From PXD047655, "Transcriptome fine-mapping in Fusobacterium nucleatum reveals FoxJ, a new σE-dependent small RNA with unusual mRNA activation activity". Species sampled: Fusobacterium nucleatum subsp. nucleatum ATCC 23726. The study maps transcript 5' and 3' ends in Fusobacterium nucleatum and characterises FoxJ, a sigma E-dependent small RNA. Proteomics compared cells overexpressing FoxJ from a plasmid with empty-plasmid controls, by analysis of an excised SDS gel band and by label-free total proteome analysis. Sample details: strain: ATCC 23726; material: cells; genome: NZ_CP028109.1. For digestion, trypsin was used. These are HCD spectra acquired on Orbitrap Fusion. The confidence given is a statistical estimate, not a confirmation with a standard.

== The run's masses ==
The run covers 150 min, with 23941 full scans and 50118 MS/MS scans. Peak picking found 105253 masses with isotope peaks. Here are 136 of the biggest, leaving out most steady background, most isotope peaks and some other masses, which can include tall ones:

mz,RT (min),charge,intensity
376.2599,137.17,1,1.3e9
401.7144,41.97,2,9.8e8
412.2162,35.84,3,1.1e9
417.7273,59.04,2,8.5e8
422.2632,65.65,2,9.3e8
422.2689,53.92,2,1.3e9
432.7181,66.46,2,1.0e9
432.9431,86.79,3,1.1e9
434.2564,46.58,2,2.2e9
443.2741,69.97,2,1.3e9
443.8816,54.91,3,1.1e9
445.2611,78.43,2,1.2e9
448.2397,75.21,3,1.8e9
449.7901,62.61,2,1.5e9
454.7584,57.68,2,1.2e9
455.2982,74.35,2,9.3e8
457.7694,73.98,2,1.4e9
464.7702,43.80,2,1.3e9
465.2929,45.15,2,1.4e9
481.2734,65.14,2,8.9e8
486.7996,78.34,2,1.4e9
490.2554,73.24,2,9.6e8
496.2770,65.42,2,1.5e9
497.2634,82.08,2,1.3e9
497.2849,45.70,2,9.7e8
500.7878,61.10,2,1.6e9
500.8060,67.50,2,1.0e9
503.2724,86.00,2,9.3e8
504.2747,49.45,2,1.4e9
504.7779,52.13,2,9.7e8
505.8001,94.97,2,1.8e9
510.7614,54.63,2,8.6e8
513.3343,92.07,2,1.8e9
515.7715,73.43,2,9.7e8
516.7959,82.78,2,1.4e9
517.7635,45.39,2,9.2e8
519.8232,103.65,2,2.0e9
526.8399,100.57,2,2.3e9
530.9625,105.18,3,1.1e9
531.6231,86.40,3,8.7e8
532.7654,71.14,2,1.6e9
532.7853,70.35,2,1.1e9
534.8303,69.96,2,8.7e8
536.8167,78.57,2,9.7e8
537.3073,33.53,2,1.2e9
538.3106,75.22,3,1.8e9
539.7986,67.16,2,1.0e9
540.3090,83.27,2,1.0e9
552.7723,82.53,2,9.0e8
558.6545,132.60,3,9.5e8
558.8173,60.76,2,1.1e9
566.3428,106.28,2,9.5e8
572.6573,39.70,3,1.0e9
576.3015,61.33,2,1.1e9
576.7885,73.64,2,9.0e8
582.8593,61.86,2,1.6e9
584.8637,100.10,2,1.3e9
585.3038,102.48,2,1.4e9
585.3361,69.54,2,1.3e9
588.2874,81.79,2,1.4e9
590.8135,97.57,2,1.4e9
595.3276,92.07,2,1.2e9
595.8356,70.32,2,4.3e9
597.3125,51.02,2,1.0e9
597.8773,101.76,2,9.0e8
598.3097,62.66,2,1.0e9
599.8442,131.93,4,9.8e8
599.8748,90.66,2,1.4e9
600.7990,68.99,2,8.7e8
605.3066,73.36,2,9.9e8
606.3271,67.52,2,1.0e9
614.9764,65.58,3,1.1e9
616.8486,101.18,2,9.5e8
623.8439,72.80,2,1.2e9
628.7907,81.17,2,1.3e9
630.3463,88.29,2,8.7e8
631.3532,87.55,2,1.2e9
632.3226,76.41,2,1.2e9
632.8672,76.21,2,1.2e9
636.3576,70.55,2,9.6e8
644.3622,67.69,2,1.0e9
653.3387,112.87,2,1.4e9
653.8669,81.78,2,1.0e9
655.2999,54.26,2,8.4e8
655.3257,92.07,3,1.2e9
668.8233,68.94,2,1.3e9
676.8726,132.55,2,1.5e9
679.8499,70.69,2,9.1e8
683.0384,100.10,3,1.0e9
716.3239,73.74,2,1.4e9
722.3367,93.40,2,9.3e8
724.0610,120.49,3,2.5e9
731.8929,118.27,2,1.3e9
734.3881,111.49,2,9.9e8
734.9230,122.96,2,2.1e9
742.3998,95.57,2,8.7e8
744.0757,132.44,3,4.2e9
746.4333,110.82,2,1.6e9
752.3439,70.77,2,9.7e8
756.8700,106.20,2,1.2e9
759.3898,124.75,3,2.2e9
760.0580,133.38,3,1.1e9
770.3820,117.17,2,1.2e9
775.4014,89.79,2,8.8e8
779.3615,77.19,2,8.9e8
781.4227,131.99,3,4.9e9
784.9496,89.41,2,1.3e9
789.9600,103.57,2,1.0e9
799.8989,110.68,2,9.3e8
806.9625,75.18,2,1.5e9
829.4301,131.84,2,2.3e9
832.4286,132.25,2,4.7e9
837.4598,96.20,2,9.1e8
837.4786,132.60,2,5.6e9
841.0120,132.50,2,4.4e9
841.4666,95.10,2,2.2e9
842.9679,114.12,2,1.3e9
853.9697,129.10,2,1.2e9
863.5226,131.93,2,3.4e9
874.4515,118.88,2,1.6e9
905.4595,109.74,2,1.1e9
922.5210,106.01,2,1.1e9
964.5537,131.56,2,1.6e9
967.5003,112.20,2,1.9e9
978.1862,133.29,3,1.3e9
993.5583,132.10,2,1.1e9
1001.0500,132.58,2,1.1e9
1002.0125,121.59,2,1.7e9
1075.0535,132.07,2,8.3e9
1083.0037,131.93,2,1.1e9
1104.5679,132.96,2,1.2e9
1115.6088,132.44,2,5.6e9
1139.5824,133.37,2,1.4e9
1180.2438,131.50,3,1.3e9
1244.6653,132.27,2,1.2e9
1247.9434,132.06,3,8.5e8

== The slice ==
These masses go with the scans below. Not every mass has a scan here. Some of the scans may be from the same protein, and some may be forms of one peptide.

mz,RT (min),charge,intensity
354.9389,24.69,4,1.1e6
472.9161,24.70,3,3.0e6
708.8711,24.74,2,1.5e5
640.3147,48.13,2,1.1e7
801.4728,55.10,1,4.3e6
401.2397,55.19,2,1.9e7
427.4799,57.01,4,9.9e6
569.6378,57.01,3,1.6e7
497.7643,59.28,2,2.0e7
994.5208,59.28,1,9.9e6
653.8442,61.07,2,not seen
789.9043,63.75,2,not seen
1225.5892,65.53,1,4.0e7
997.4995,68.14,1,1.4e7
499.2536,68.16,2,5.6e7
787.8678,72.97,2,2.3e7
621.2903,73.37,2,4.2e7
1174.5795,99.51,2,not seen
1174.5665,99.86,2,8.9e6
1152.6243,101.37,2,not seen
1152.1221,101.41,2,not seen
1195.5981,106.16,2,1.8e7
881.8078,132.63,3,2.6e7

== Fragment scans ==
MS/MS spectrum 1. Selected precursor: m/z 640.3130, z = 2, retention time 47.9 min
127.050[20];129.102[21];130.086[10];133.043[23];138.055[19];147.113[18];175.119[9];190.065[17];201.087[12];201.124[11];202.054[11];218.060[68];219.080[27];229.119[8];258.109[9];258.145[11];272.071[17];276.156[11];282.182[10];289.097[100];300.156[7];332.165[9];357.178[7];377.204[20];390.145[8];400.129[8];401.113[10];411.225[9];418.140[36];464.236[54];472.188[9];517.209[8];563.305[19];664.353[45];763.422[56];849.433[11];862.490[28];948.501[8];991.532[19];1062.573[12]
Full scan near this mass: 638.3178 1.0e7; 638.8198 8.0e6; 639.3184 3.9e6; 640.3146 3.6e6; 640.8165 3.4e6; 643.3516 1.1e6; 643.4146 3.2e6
Matched peaks: 147.113 y1, 276.156 y2, 377.204 y3, 464.236 y4, 563.305 y5, 664.353 y6, 763.422 y7, 862.490 y8, 991.532 y9, 1062.573 y10, 218.060 b2, 289.097 b3, 418.140 b4, 517.209 b5, 129.102 y1-H2O, 130.086 y1-NH3, 258.145 y2-H2O, 400.129 b4-H2O, 133.043 a1, 190.065 a2, 390.145 a4, 201.087 internal AE, 201.124 internal VT, 229.119 internal EV, 258.109 internal GAE, 300.156 internal AEV, 357.178 internal GAEV
Best match: C(cam)GAEVVTVSTEK, almost certain
Source protein: DJ-1 family protein (HMPREF0397_0950, D5RCL5)

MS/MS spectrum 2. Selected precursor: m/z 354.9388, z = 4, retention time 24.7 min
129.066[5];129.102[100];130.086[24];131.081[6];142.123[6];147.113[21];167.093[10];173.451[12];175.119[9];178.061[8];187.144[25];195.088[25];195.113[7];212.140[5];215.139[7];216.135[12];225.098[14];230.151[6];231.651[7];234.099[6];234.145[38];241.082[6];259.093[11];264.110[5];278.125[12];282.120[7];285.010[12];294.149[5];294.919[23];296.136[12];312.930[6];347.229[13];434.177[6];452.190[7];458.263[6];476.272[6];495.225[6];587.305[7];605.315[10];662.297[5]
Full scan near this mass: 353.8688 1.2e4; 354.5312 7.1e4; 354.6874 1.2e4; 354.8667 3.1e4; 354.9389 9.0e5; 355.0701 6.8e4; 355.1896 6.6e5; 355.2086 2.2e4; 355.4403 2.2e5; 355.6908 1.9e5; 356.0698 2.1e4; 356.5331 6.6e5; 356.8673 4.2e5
Matched peaks: 147.113 y1, 234.145 y2, 347.229 y3, 476.272 y4, 605.315 y5, 215.139 b2, 129.102 y1-H2O, 130.086 y1-NH3, 216.135 y2-H2O, 458.263 y4-H2O, 587.305 y5-H2O, 187.144 a2, 264.110 internal GHS-H2O, 278.125 internal TGH-H2O, 282.120 internal GHS, 296.136 internal TGH
Best match: LTGHSSTKEELSK, almost certain
Source protein: DJ-1 family protein (HMPREF0397_0950, D5RCL5)

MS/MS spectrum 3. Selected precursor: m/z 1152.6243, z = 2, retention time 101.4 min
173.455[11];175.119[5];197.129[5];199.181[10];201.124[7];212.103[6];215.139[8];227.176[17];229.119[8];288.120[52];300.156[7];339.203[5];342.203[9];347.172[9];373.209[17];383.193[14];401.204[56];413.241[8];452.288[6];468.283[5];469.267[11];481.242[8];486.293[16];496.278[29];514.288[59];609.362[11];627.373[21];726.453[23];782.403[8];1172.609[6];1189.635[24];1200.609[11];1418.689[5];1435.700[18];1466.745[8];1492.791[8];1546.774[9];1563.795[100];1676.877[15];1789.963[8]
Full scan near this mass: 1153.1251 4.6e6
Matched peaks: 1189.635 y10, 1466.745 y13, 1563.795 y14, 782.403 y14++, 1676.877 y15, 1789.963 y16, 288.120 b3, 401.204 b4, 514.288 b5, 627.373 b6, 1172.609 y10-NH3, 1546.774 y14-NH3, 383.193 b4-H2O, 496.278 b5-H2O, 609.362 b6-H2O, 373.209 a4, 486.293 a5, 199.181 internal LI-CO, 201.124 internal DL-CO, 212.103 internal PGG, 227.176 internal LI, 229.119 internal DL, 300.156 internal ADL, 342.203 internal DLI, 413.241 internal ADLI
Best match: TADLIIIPGGYPGYVNLRENK isolated at M+1, highly likely
Source protein: DJ-1 family protein (HMPREF0397_0950, D5RCL5)

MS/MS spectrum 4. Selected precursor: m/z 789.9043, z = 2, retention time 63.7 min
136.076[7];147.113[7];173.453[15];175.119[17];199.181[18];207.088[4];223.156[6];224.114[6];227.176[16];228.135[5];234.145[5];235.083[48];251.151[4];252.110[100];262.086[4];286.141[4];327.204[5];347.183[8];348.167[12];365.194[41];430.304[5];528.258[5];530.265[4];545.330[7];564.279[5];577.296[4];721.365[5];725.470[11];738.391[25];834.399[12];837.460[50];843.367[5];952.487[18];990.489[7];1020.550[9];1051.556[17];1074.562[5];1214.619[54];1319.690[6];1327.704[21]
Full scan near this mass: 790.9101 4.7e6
Matched peaks: 175.119 y1, 738.391 y6, 837.460 y7, 952.487 y8, 1051.556 y9, 1214.619 y10, 1327.704 y11, 252.110 b2, 365.194 b3, 528.258 b4, 721.365 y6-NH3, 235.083 b2-NH3, 347.183 b3-H2O, 348.167 b3-NH3, 224.114 a2, 223.156 internal HI-CO, 251.151 internal HI, 564.279 internal PTHID, 136.076 imm. Y
Best match: NHIYVDVPTHIDR, almost certain
Source protein: DJ-1 family protein (HMPREF0397_0950, D5RCL5)

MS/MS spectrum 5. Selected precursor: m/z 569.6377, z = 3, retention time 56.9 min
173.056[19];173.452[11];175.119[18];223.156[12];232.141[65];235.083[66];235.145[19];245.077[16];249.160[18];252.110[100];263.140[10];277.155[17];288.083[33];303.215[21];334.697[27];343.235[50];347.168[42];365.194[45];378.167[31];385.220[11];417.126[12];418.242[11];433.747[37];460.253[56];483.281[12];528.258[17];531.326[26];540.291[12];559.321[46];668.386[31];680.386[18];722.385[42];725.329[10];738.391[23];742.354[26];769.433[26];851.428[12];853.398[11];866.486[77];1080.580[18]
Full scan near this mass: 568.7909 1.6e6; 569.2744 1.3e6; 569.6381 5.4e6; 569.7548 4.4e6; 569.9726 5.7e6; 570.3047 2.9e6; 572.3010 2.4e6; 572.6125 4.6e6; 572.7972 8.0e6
Compared with scan 4, the neutral mass is about 128.10 Da heavier. Shared peaks include scan 4's b2, b3 and b4. Moved by the same mass: that scan's y1 to 303.215 (y2 here), y6 to 866.486 (y7 here), y8 to 1080.580 (y9 here).
Matched peaks: 303.215 y2, 418.242 y3, 531.326 y4, 668.386 y5, 334.697 y5++, 769.433 y6, 385.220 y6++, 866.486 y7, 433.747 y7++, 483.281 y8++, 1080.580 y9, 252.110 b2, 365.194 b3, 528.258 b4, 742.354 b6, 235.083 b2-NH3, 725.329 b6-NH3, 235.145 internal YV-CO, 249.160 internal IY-CO, 263.140 internal YV, 277.155 internal IY, 378.167 internal YVD
Best match: NHIYVDVPTHIDRK, almost certain
Source protein: DJ-1 family protein (HMPREF0397_0950, D5RCL5)

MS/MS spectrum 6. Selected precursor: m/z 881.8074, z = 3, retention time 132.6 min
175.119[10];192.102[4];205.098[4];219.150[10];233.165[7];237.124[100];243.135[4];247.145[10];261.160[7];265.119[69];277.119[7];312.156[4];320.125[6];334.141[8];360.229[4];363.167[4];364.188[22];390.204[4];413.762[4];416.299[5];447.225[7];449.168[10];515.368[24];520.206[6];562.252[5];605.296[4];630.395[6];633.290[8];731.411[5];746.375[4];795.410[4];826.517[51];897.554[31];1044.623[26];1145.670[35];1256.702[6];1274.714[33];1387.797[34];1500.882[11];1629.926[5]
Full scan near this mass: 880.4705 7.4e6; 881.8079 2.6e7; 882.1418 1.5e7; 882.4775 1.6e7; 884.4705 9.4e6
Matched peaks: 175.119 y1, 416.299 y3, 515.368 y4, 630.395 y5, 826.517 y7, 413.762 y7++, 897.554 y8, 1044.623 y9, 1145.670 y10, 1274.714 y11, 1387.797 y12, 1500.882 y13, 1629.926 y14, 265.119 b2, 364.188 b3, 1256.702 y11-H2O, 237.124 a2, 205.098 internal GF, 219.150 internal VF-CO, 233.165 internal FL-CO, 243.135 internal EI, 247.145 internal VF, 261.160 internal FL, 277.119 internal FE, 312.156 internal PVD, 320.125 internal DGF, 334.141 internal GFE, 360.229 internal VFL, 390.204 internal FEI, 447.225 internal FLAD, 449.168 internal DGFE
Best match: TYVFLADGFEILETFAPVDVLKR, almost certain
Source protein: DJ-1 family protein (HMPREF0397_0950, D5RCL5)

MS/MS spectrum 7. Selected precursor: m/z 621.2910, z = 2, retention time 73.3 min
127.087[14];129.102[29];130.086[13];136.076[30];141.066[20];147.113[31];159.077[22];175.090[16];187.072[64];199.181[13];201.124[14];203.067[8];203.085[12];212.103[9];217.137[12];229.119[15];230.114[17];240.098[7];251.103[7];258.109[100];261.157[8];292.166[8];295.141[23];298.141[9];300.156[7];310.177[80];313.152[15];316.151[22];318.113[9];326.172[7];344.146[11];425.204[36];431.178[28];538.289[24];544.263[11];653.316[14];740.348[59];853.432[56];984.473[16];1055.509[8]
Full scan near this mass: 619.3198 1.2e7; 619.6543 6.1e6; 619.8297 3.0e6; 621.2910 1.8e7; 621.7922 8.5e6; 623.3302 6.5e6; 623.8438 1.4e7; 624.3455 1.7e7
Matched peaks: 147.113 y1, 310.177 y2, 425.204 y3, 538.289 y4, 653.316 y5, 740.348 y6, 853.432 y7, 984.473 y8, 1055.509 y9, 187.072 b2, 258.109 b3, 129.102 y1-H2O, 130.086 y1-NH3, 292.166 y2-H2O, 240.098 b3-H2O, 159.077 a2, 230.114 a3, 175.090 internal AM-CO, 201.124 internal LS, 203.067 internal SD, 203.085 internal AM, 229.119 internal DI, 298.141 internal LSD-H2O, 316.151 internal LSD, 318.113 internal DAM, 344.146 internal DID, 431.178 internal SDID, 136.076 imm. Y
Best match: ADAMLSDIDYK, almost certain
Source protein: DJ-1 family protein (HMPREF0397_0950, D5RCL5)

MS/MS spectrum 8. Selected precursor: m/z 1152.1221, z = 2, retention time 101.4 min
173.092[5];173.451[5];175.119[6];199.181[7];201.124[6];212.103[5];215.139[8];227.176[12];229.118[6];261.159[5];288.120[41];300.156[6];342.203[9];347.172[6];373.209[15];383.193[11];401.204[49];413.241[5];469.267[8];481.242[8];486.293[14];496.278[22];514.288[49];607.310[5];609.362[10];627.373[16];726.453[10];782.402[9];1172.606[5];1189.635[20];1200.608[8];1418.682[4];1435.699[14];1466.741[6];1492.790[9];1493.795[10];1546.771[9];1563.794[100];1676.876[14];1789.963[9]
Matched peaks: 261.159 y2, 1189.635 y10, 1466.741 y13, 1563.794 y14, 782.402 y14++, 1676.876 y15, 1789.963 y16, 173.092 b2, 288.120 b3, 401.204 b4, 514.288 b5, 627.373 b6, 1172.606 y10-NH3, 1546.771 y14-NH3, 383.193 b4-H2O, 496.278 b5-H2O, 609.362 b6-H2O, 373.209 a4, 486.293 a5, 199.181 internal LI-CO, 201.124 internal DL-CO, 212.103 internal PGG, 227.176 internal LI, 229.118 internal DL, 300.156 internal ADL, 342.203 internal DLI, 413.241 internal ADLI
Best match: TADLIIIPGGYPGYVNLRENK, highly likely
Source protein: DJ-1 family protein (HMPREF0397_0950, D5RCL5)

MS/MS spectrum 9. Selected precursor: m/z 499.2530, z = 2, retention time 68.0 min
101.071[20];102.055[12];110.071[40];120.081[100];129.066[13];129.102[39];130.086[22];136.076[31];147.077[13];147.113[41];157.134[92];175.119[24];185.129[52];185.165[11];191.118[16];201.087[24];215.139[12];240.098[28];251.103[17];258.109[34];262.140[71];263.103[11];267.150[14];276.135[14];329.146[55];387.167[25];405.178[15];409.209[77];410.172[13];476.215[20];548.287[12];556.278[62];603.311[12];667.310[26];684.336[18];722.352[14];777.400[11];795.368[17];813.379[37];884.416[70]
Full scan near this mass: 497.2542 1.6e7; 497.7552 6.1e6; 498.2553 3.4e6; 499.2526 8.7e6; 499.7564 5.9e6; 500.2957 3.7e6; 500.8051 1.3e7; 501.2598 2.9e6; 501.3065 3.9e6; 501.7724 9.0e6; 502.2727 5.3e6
Matched peaks: 147.113 y1, 262.140 y2, 409.209 y3, 556.278 y4, 684.336 y5, 813.379 y6, 884.416 y7, 185.129 b2, 129.102 y1-H2O, 130.086 y1-NH3, 667.310 y5-NH3, 795.368 y6-H2O, 157.134 a2, 201.087 internal AE, 240.098 internal EQ-H2O, 258.109 internal EQ, 263.103 internal FD, 276.135 internal QF, 329.146 internal AEQ, 387.167 internal EQF-H2O, 405.178 internal EQF, 410.172 internal FFD, 476.215 internal AEQF, 101.071 imm. Q, 102.055 imm. E, 120.081 imm. F
Best match: IAEQFFDK, almost certain
Source protein: DJ-1 family protein (HMPREF0397_0950, D5RCL5)

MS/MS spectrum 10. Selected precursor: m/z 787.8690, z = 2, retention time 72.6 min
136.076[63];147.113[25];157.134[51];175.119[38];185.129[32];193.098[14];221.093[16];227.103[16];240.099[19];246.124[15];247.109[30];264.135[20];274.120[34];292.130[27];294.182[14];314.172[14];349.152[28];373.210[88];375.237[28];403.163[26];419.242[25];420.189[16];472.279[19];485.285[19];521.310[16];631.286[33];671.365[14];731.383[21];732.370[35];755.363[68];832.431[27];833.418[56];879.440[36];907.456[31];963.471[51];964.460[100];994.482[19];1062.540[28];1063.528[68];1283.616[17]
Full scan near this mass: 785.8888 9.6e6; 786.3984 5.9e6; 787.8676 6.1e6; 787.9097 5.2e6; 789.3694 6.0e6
Matched peaks: 175.119 y1, 375.237 y3, 732.370 y7, 833.418 y8, 964.460 y9, 1063.528 y10, 1283.616 y12, 292.130 b3, 349.152 b4, 274.120 b3-H2O, 264.135 a3, 136.076 imm. Y
Best match: GSFGYVMTGEGNTVR, almost certain
Source protein: Autotransporter domain-containing protein (CJ209_08050, A0A2N6TIE1)

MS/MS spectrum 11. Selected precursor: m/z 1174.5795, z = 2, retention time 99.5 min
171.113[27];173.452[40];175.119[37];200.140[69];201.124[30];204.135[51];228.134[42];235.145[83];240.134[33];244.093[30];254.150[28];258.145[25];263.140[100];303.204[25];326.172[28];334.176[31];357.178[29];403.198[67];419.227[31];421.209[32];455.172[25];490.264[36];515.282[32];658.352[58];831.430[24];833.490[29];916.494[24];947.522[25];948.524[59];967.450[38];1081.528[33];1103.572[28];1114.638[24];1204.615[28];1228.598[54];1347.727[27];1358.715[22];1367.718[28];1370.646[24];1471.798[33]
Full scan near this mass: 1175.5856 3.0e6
Matched peaks: 419.227 y4, 490.264 y5, 831.430 y8, 1081.528 y10, 1228.598 y11, 263.140 b2, 334.176 b3, 421.209 b4, 403.198 b4-H2O, 235.145 a2, 240.134 internal VAS-H2O, 258.145 internal VAS
Best match: YVASIC(cam)GGPTIFSYNNLANGTK isolated at M+1, highly likely
Source protein: DJ-1 family protein (HMPREF0397_0950, D5RCL5)

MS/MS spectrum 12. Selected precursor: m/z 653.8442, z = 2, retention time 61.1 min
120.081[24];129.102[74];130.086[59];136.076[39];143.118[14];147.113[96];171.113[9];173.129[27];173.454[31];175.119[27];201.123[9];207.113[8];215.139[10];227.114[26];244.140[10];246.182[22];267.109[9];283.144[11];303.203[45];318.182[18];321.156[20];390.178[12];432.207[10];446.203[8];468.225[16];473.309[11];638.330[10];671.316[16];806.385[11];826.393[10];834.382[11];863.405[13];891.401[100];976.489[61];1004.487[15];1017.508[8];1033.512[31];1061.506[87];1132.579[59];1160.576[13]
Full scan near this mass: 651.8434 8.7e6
Matched peaks: 147.113 y1, 246.182 y2, 303.203 y3, 473.309 y5, 244.140 b2, 671.316 b5, 834.382 b6, 891.401 b7, 446.203 b7++, 1004.487 b8, 1061.506 b9, 1160.576 b10, 129.102 y1-H2O, 130.086 y1-NH3, 227.114 b2-NH3, 390.178 b3-NH3, 806.385 a6, 863.405 a7, 976.489 a8, 1033.512 a9, 1132.579 a10, 143.118 internal GI-CO, 171.113 internal GI, 136.076 imm. Y
Best match: SRYYTYGIGVK, almost certain
Source protein: Autotransporter domain-containing protein (CJ209_08050, A0A2N6TIE1)

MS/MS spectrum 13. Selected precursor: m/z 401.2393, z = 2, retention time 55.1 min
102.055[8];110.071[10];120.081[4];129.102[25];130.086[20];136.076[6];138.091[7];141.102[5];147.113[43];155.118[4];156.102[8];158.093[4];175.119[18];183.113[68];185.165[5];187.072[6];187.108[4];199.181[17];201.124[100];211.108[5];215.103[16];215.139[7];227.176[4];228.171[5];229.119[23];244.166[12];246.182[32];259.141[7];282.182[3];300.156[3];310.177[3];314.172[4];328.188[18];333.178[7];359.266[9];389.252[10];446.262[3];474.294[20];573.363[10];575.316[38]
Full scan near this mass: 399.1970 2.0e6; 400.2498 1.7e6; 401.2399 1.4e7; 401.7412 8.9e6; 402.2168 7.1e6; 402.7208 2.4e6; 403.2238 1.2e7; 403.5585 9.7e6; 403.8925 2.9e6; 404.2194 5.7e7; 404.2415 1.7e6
Matched peaks: 147.113 y1, 246.182 y2, 359.266 y3, 474.294 y4, 573.363 y5, 229.119 b2, 328.188 b3, 129.102 y1-H2O, 130.086 y1-NH3, 228.171 y2-H2O, 211.108 b2-H2O, 310.177 b3-H2O, 102.055 a1, 201.124 a2, 187.108 internal VD-CO, 215.103 internal VD, 314.172 internal VVD
Best match: EVVDIVK, highly likely
Source protein: DJ-1 family protein (HMPREF0397_0950, D5RCL5)

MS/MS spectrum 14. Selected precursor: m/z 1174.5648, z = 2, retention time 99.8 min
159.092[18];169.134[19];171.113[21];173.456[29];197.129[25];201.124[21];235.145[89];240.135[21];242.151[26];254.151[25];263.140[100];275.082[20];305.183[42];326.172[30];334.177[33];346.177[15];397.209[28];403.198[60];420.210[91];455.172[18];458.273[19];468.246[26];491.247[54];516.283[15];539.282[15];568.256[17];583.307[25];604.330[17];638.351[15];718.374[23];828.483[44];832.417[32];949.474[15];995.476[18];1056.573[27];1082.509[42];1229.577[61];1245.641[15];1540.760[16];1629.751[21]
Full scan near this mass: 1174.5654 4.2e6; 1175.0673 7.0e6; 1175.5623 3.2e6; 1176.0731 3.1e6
Matched peaks: 305.183 y3, 420.210 y4, 491.247 y5, 604.330 y6, 718.374 y7, 832.417 y8, 995.476 y9, 1082.509 y10, 1229.577 y11, 1540.760 y14, 263.140 b2, 334.177 b3, 403.198 b4-H2O, 516.283 b5-H2O, 235.145 a2, 171.113 internal VA, 201.124 internal SI, 275.082 internal C(cam)GG
Best match: YVASIC(cam)GGPTIFSYNNLAN(deam)GTK, almost certain
Source protein: DJ-1 family protein (HMPREF0397_0950, D5RCL5)

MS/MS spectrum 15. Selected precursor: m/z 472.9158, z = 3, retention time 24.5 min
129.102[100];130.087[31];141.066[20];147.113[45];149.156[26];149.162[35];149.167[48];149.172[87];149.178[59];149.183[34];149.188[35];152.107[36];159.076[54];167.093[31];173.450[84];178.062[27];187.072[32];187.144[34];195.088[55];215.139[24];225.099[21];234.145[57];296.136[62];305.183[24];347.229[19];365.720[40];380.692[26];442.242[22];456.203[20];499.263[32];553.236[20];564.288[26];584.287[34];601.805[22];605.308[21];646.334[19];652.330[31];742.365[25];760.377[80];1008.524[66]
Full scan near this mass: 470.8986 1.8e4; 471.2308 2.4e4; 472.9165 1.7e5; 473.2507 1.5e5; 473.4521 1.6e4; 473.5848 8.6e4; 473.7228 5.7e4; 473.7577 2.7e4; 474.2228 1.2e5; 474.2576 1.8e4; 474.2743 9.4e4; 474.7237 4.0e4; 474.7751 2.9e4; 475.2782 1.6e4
The same neutral mass as scan 2, in a different charge state and at about the same time. The peaks in common include scan 2's b2, y1, y2 and y3.
Matched peaks: 147.113 y1, 234.145 y2, 347.229 y3, 1008.524 y9, 601.805 y11++, 652.330 y12++, 215.139 b2, 129.102 y1-H2O, 130.087 y1-NH3, 564.288 y10-H2O++, 187.144 a2, 296.136 internal TGH
Best match: LTGHSSTKEELSK, almost certain
Source protein: DJ-1 family protein (HMPREF0397_0950, D5RCL5)

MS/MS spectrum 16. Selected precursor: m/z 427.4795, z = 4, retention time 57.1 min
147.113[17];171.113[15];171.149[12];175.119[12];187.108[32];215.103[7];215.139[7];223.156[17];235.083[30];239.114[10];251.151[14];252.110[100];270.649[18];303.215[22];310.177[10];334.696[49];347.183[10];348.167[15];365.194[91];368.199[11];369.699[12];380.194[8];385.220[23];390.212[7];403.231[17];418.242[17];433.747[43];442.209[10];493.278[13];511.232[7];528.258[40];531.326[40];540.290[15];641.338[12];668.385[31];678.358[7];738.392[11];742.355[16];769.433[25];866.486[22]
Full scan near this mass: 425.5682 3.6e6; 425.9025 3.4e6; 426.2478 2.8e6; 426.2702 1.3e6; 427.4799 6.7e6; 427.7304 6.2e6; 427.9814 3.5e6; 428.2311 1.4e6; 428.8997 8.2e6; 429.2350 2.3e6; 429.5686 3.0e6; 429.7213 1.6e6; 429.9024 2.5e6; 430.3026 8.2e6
Same neutral mass as scan 5, in a different charge state and at about the same time. Recurring here: that scan's y3, y4, y5, y5++, y6, y6++, y7 and y7++.
Matched peaks: 147.113 y1, 303.215 y2, 418.242 y3, 531.326 y4, 668.385 y5, 334.696 y5++, 769.433 y6, 385.220 y6++, 866.486 y7, 433.747 y7++, 252.110 b2, 365.194 b3, 528.258 b4, 742.355 b6, 235.083 b2-NH3, 347.183 b3-H2O, 348.167 b3-NH3, 511.232 b4-NH3, 187.108 internal VD-CO, 215.103 internal VD, 223.156 internal HI-CO, 239.114 internal TH, 251.151 internal HI
Best match: NHIYVDVPTHIDRK, almost certain
Source protein: DJ-1 family protein (HMPREF0397_0950, D5RCL5)

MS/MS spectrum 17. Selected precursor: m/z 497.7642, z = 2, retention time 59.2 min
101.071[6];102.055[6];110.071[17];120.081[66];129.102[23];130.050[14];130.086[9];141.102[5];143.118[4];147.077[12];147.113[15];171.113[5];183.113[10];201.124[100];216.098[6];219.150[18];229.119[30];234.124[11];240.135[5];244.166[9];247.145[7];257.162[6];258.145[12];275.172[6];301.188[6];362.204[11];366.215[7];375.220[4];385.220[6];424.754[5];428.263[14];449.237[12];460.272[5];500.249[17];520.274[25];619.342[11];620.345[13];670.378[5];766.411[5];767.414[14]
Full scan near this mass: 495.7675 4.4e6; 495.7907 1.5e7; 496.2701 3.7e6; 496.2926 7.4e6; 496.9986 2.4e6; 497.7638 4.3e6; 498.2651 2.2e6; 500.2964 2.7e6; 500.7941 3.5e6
Matched peaks: 147.113 y1, 275.172 y2, 362.204 y3, 449.237 y4, 520.274 y5, 619.342 y6, 766.411 y7, 229.119 b2, 129.102 y1-H2O, 130.086 y1-NH3, 257.162 y2-H2O, 258.145 y2-NH3, 201.124 a2, 143.118 internal VA-CO, 171.113 internal VA, 216.098 internal SQ, 219.150 internal FV-CO, 247.145 internal FV, 101.071 imm. Q, 120.081 imm. F
Best match: DLFVASSQK, almost certain
Source protein: DJ-1 family protein (HMPREF0397_0950, D5RCL5)

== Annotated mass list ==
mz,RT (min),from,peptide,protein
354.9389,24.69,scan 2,LTGHSSTKEELSK,DJ-1 family protein (D5RCL5)
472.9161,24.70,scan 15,LTGHSSTKEELSK,DJ-1 family protein (D5RCL5)
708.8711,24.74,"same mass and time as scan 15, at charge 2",LTGHSSTKEELSK,DJ-1 family protein (D5RCL5)
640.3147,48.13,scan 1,C(cam)GAEVVTVSTEK,DJ-1 family protein (D5RCL5)
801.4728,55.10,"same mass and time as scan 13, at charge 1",EVVDIVK,DJ-1 family protein (D5RCL5)
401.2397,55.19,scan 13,EVVDIVK,DJ-1 family protein (D5RCL5)
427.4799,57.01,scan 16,NHIYVDVPTHIDRK,DJ-1 family protein (D5RCL5)
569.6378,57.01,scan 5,NHIYVDVPTHIDRK,DJ-1 family protein (D5RCL5)
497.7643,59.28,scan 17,DLFVASSQK,DJ-1 family protein (D5RCL5)
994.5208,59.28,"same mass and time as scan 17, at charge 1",DLFVASSQK,DJ-1 family protein (D5RCL5)
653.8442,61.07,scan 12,SRYYTYGIGVK,Autotransporter domain-containing protein (A0A2N6TIE1)
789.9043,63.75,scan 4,NHIYVDVPTHIDR,DJ-1 family protein (D5RCL5)
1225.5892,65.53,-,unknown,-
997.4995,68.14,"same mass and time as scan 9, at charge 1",IAEQFFDK,DJ-1 family protein (D5RCL5)
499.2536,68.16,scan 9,IAEQFFDK,DJ-1 family protein (D5RCL5)
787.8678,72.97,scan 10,GSFGYVMTGEGNTVR,Autotransporter domain-containing protein (A0A2N6TIE1)
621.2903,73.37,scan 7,ADAMLSDIDYK,DJ-1 family protein (D5RCL5)
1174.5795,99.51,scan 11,YVASIC(cam)GGPTIFSYNNLANGTK isolated at M+1,DJ-1 family protein (D5RCL5)
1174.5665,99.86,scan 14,YVASIC(cam)GGPTIFSYNNLAN(deam)GTK,DJ-1 family protein (D5RCL5)
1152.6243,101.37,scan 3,TADLIIIPGGYPGYVNLRENK isolated at M+1,DJ-1 family protein (D5RCL5)
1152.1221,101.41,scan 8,TADLIIIPGGYPGYVNLRENK,DJ-1 family protein (D5RCL5)
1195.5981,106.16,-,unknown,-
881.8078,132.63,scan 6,TYVFLADGFEILETFAPVDVLKR,DJ-1 family protein (D5RCL5)

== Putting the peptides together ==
- Scans 1, 2, 3, 4, 5, 6, 7, 8, 9, 11, 13, 14, 15, 16 and 17: 11 peptides of DJ-1 family protein (HMPREF0397_0950, D5RCL5). These scans cover residues 3-46, 51-89, 97-145 and 162-169 of its 182 residues.
- Scans 10 and 12: 2 peptides of Autotransporter domain-containing protein (CJ209_08050, A0A2N6TIE1). These scans cover residues 1692-1706 and 2326-2336 of its 2488 residues.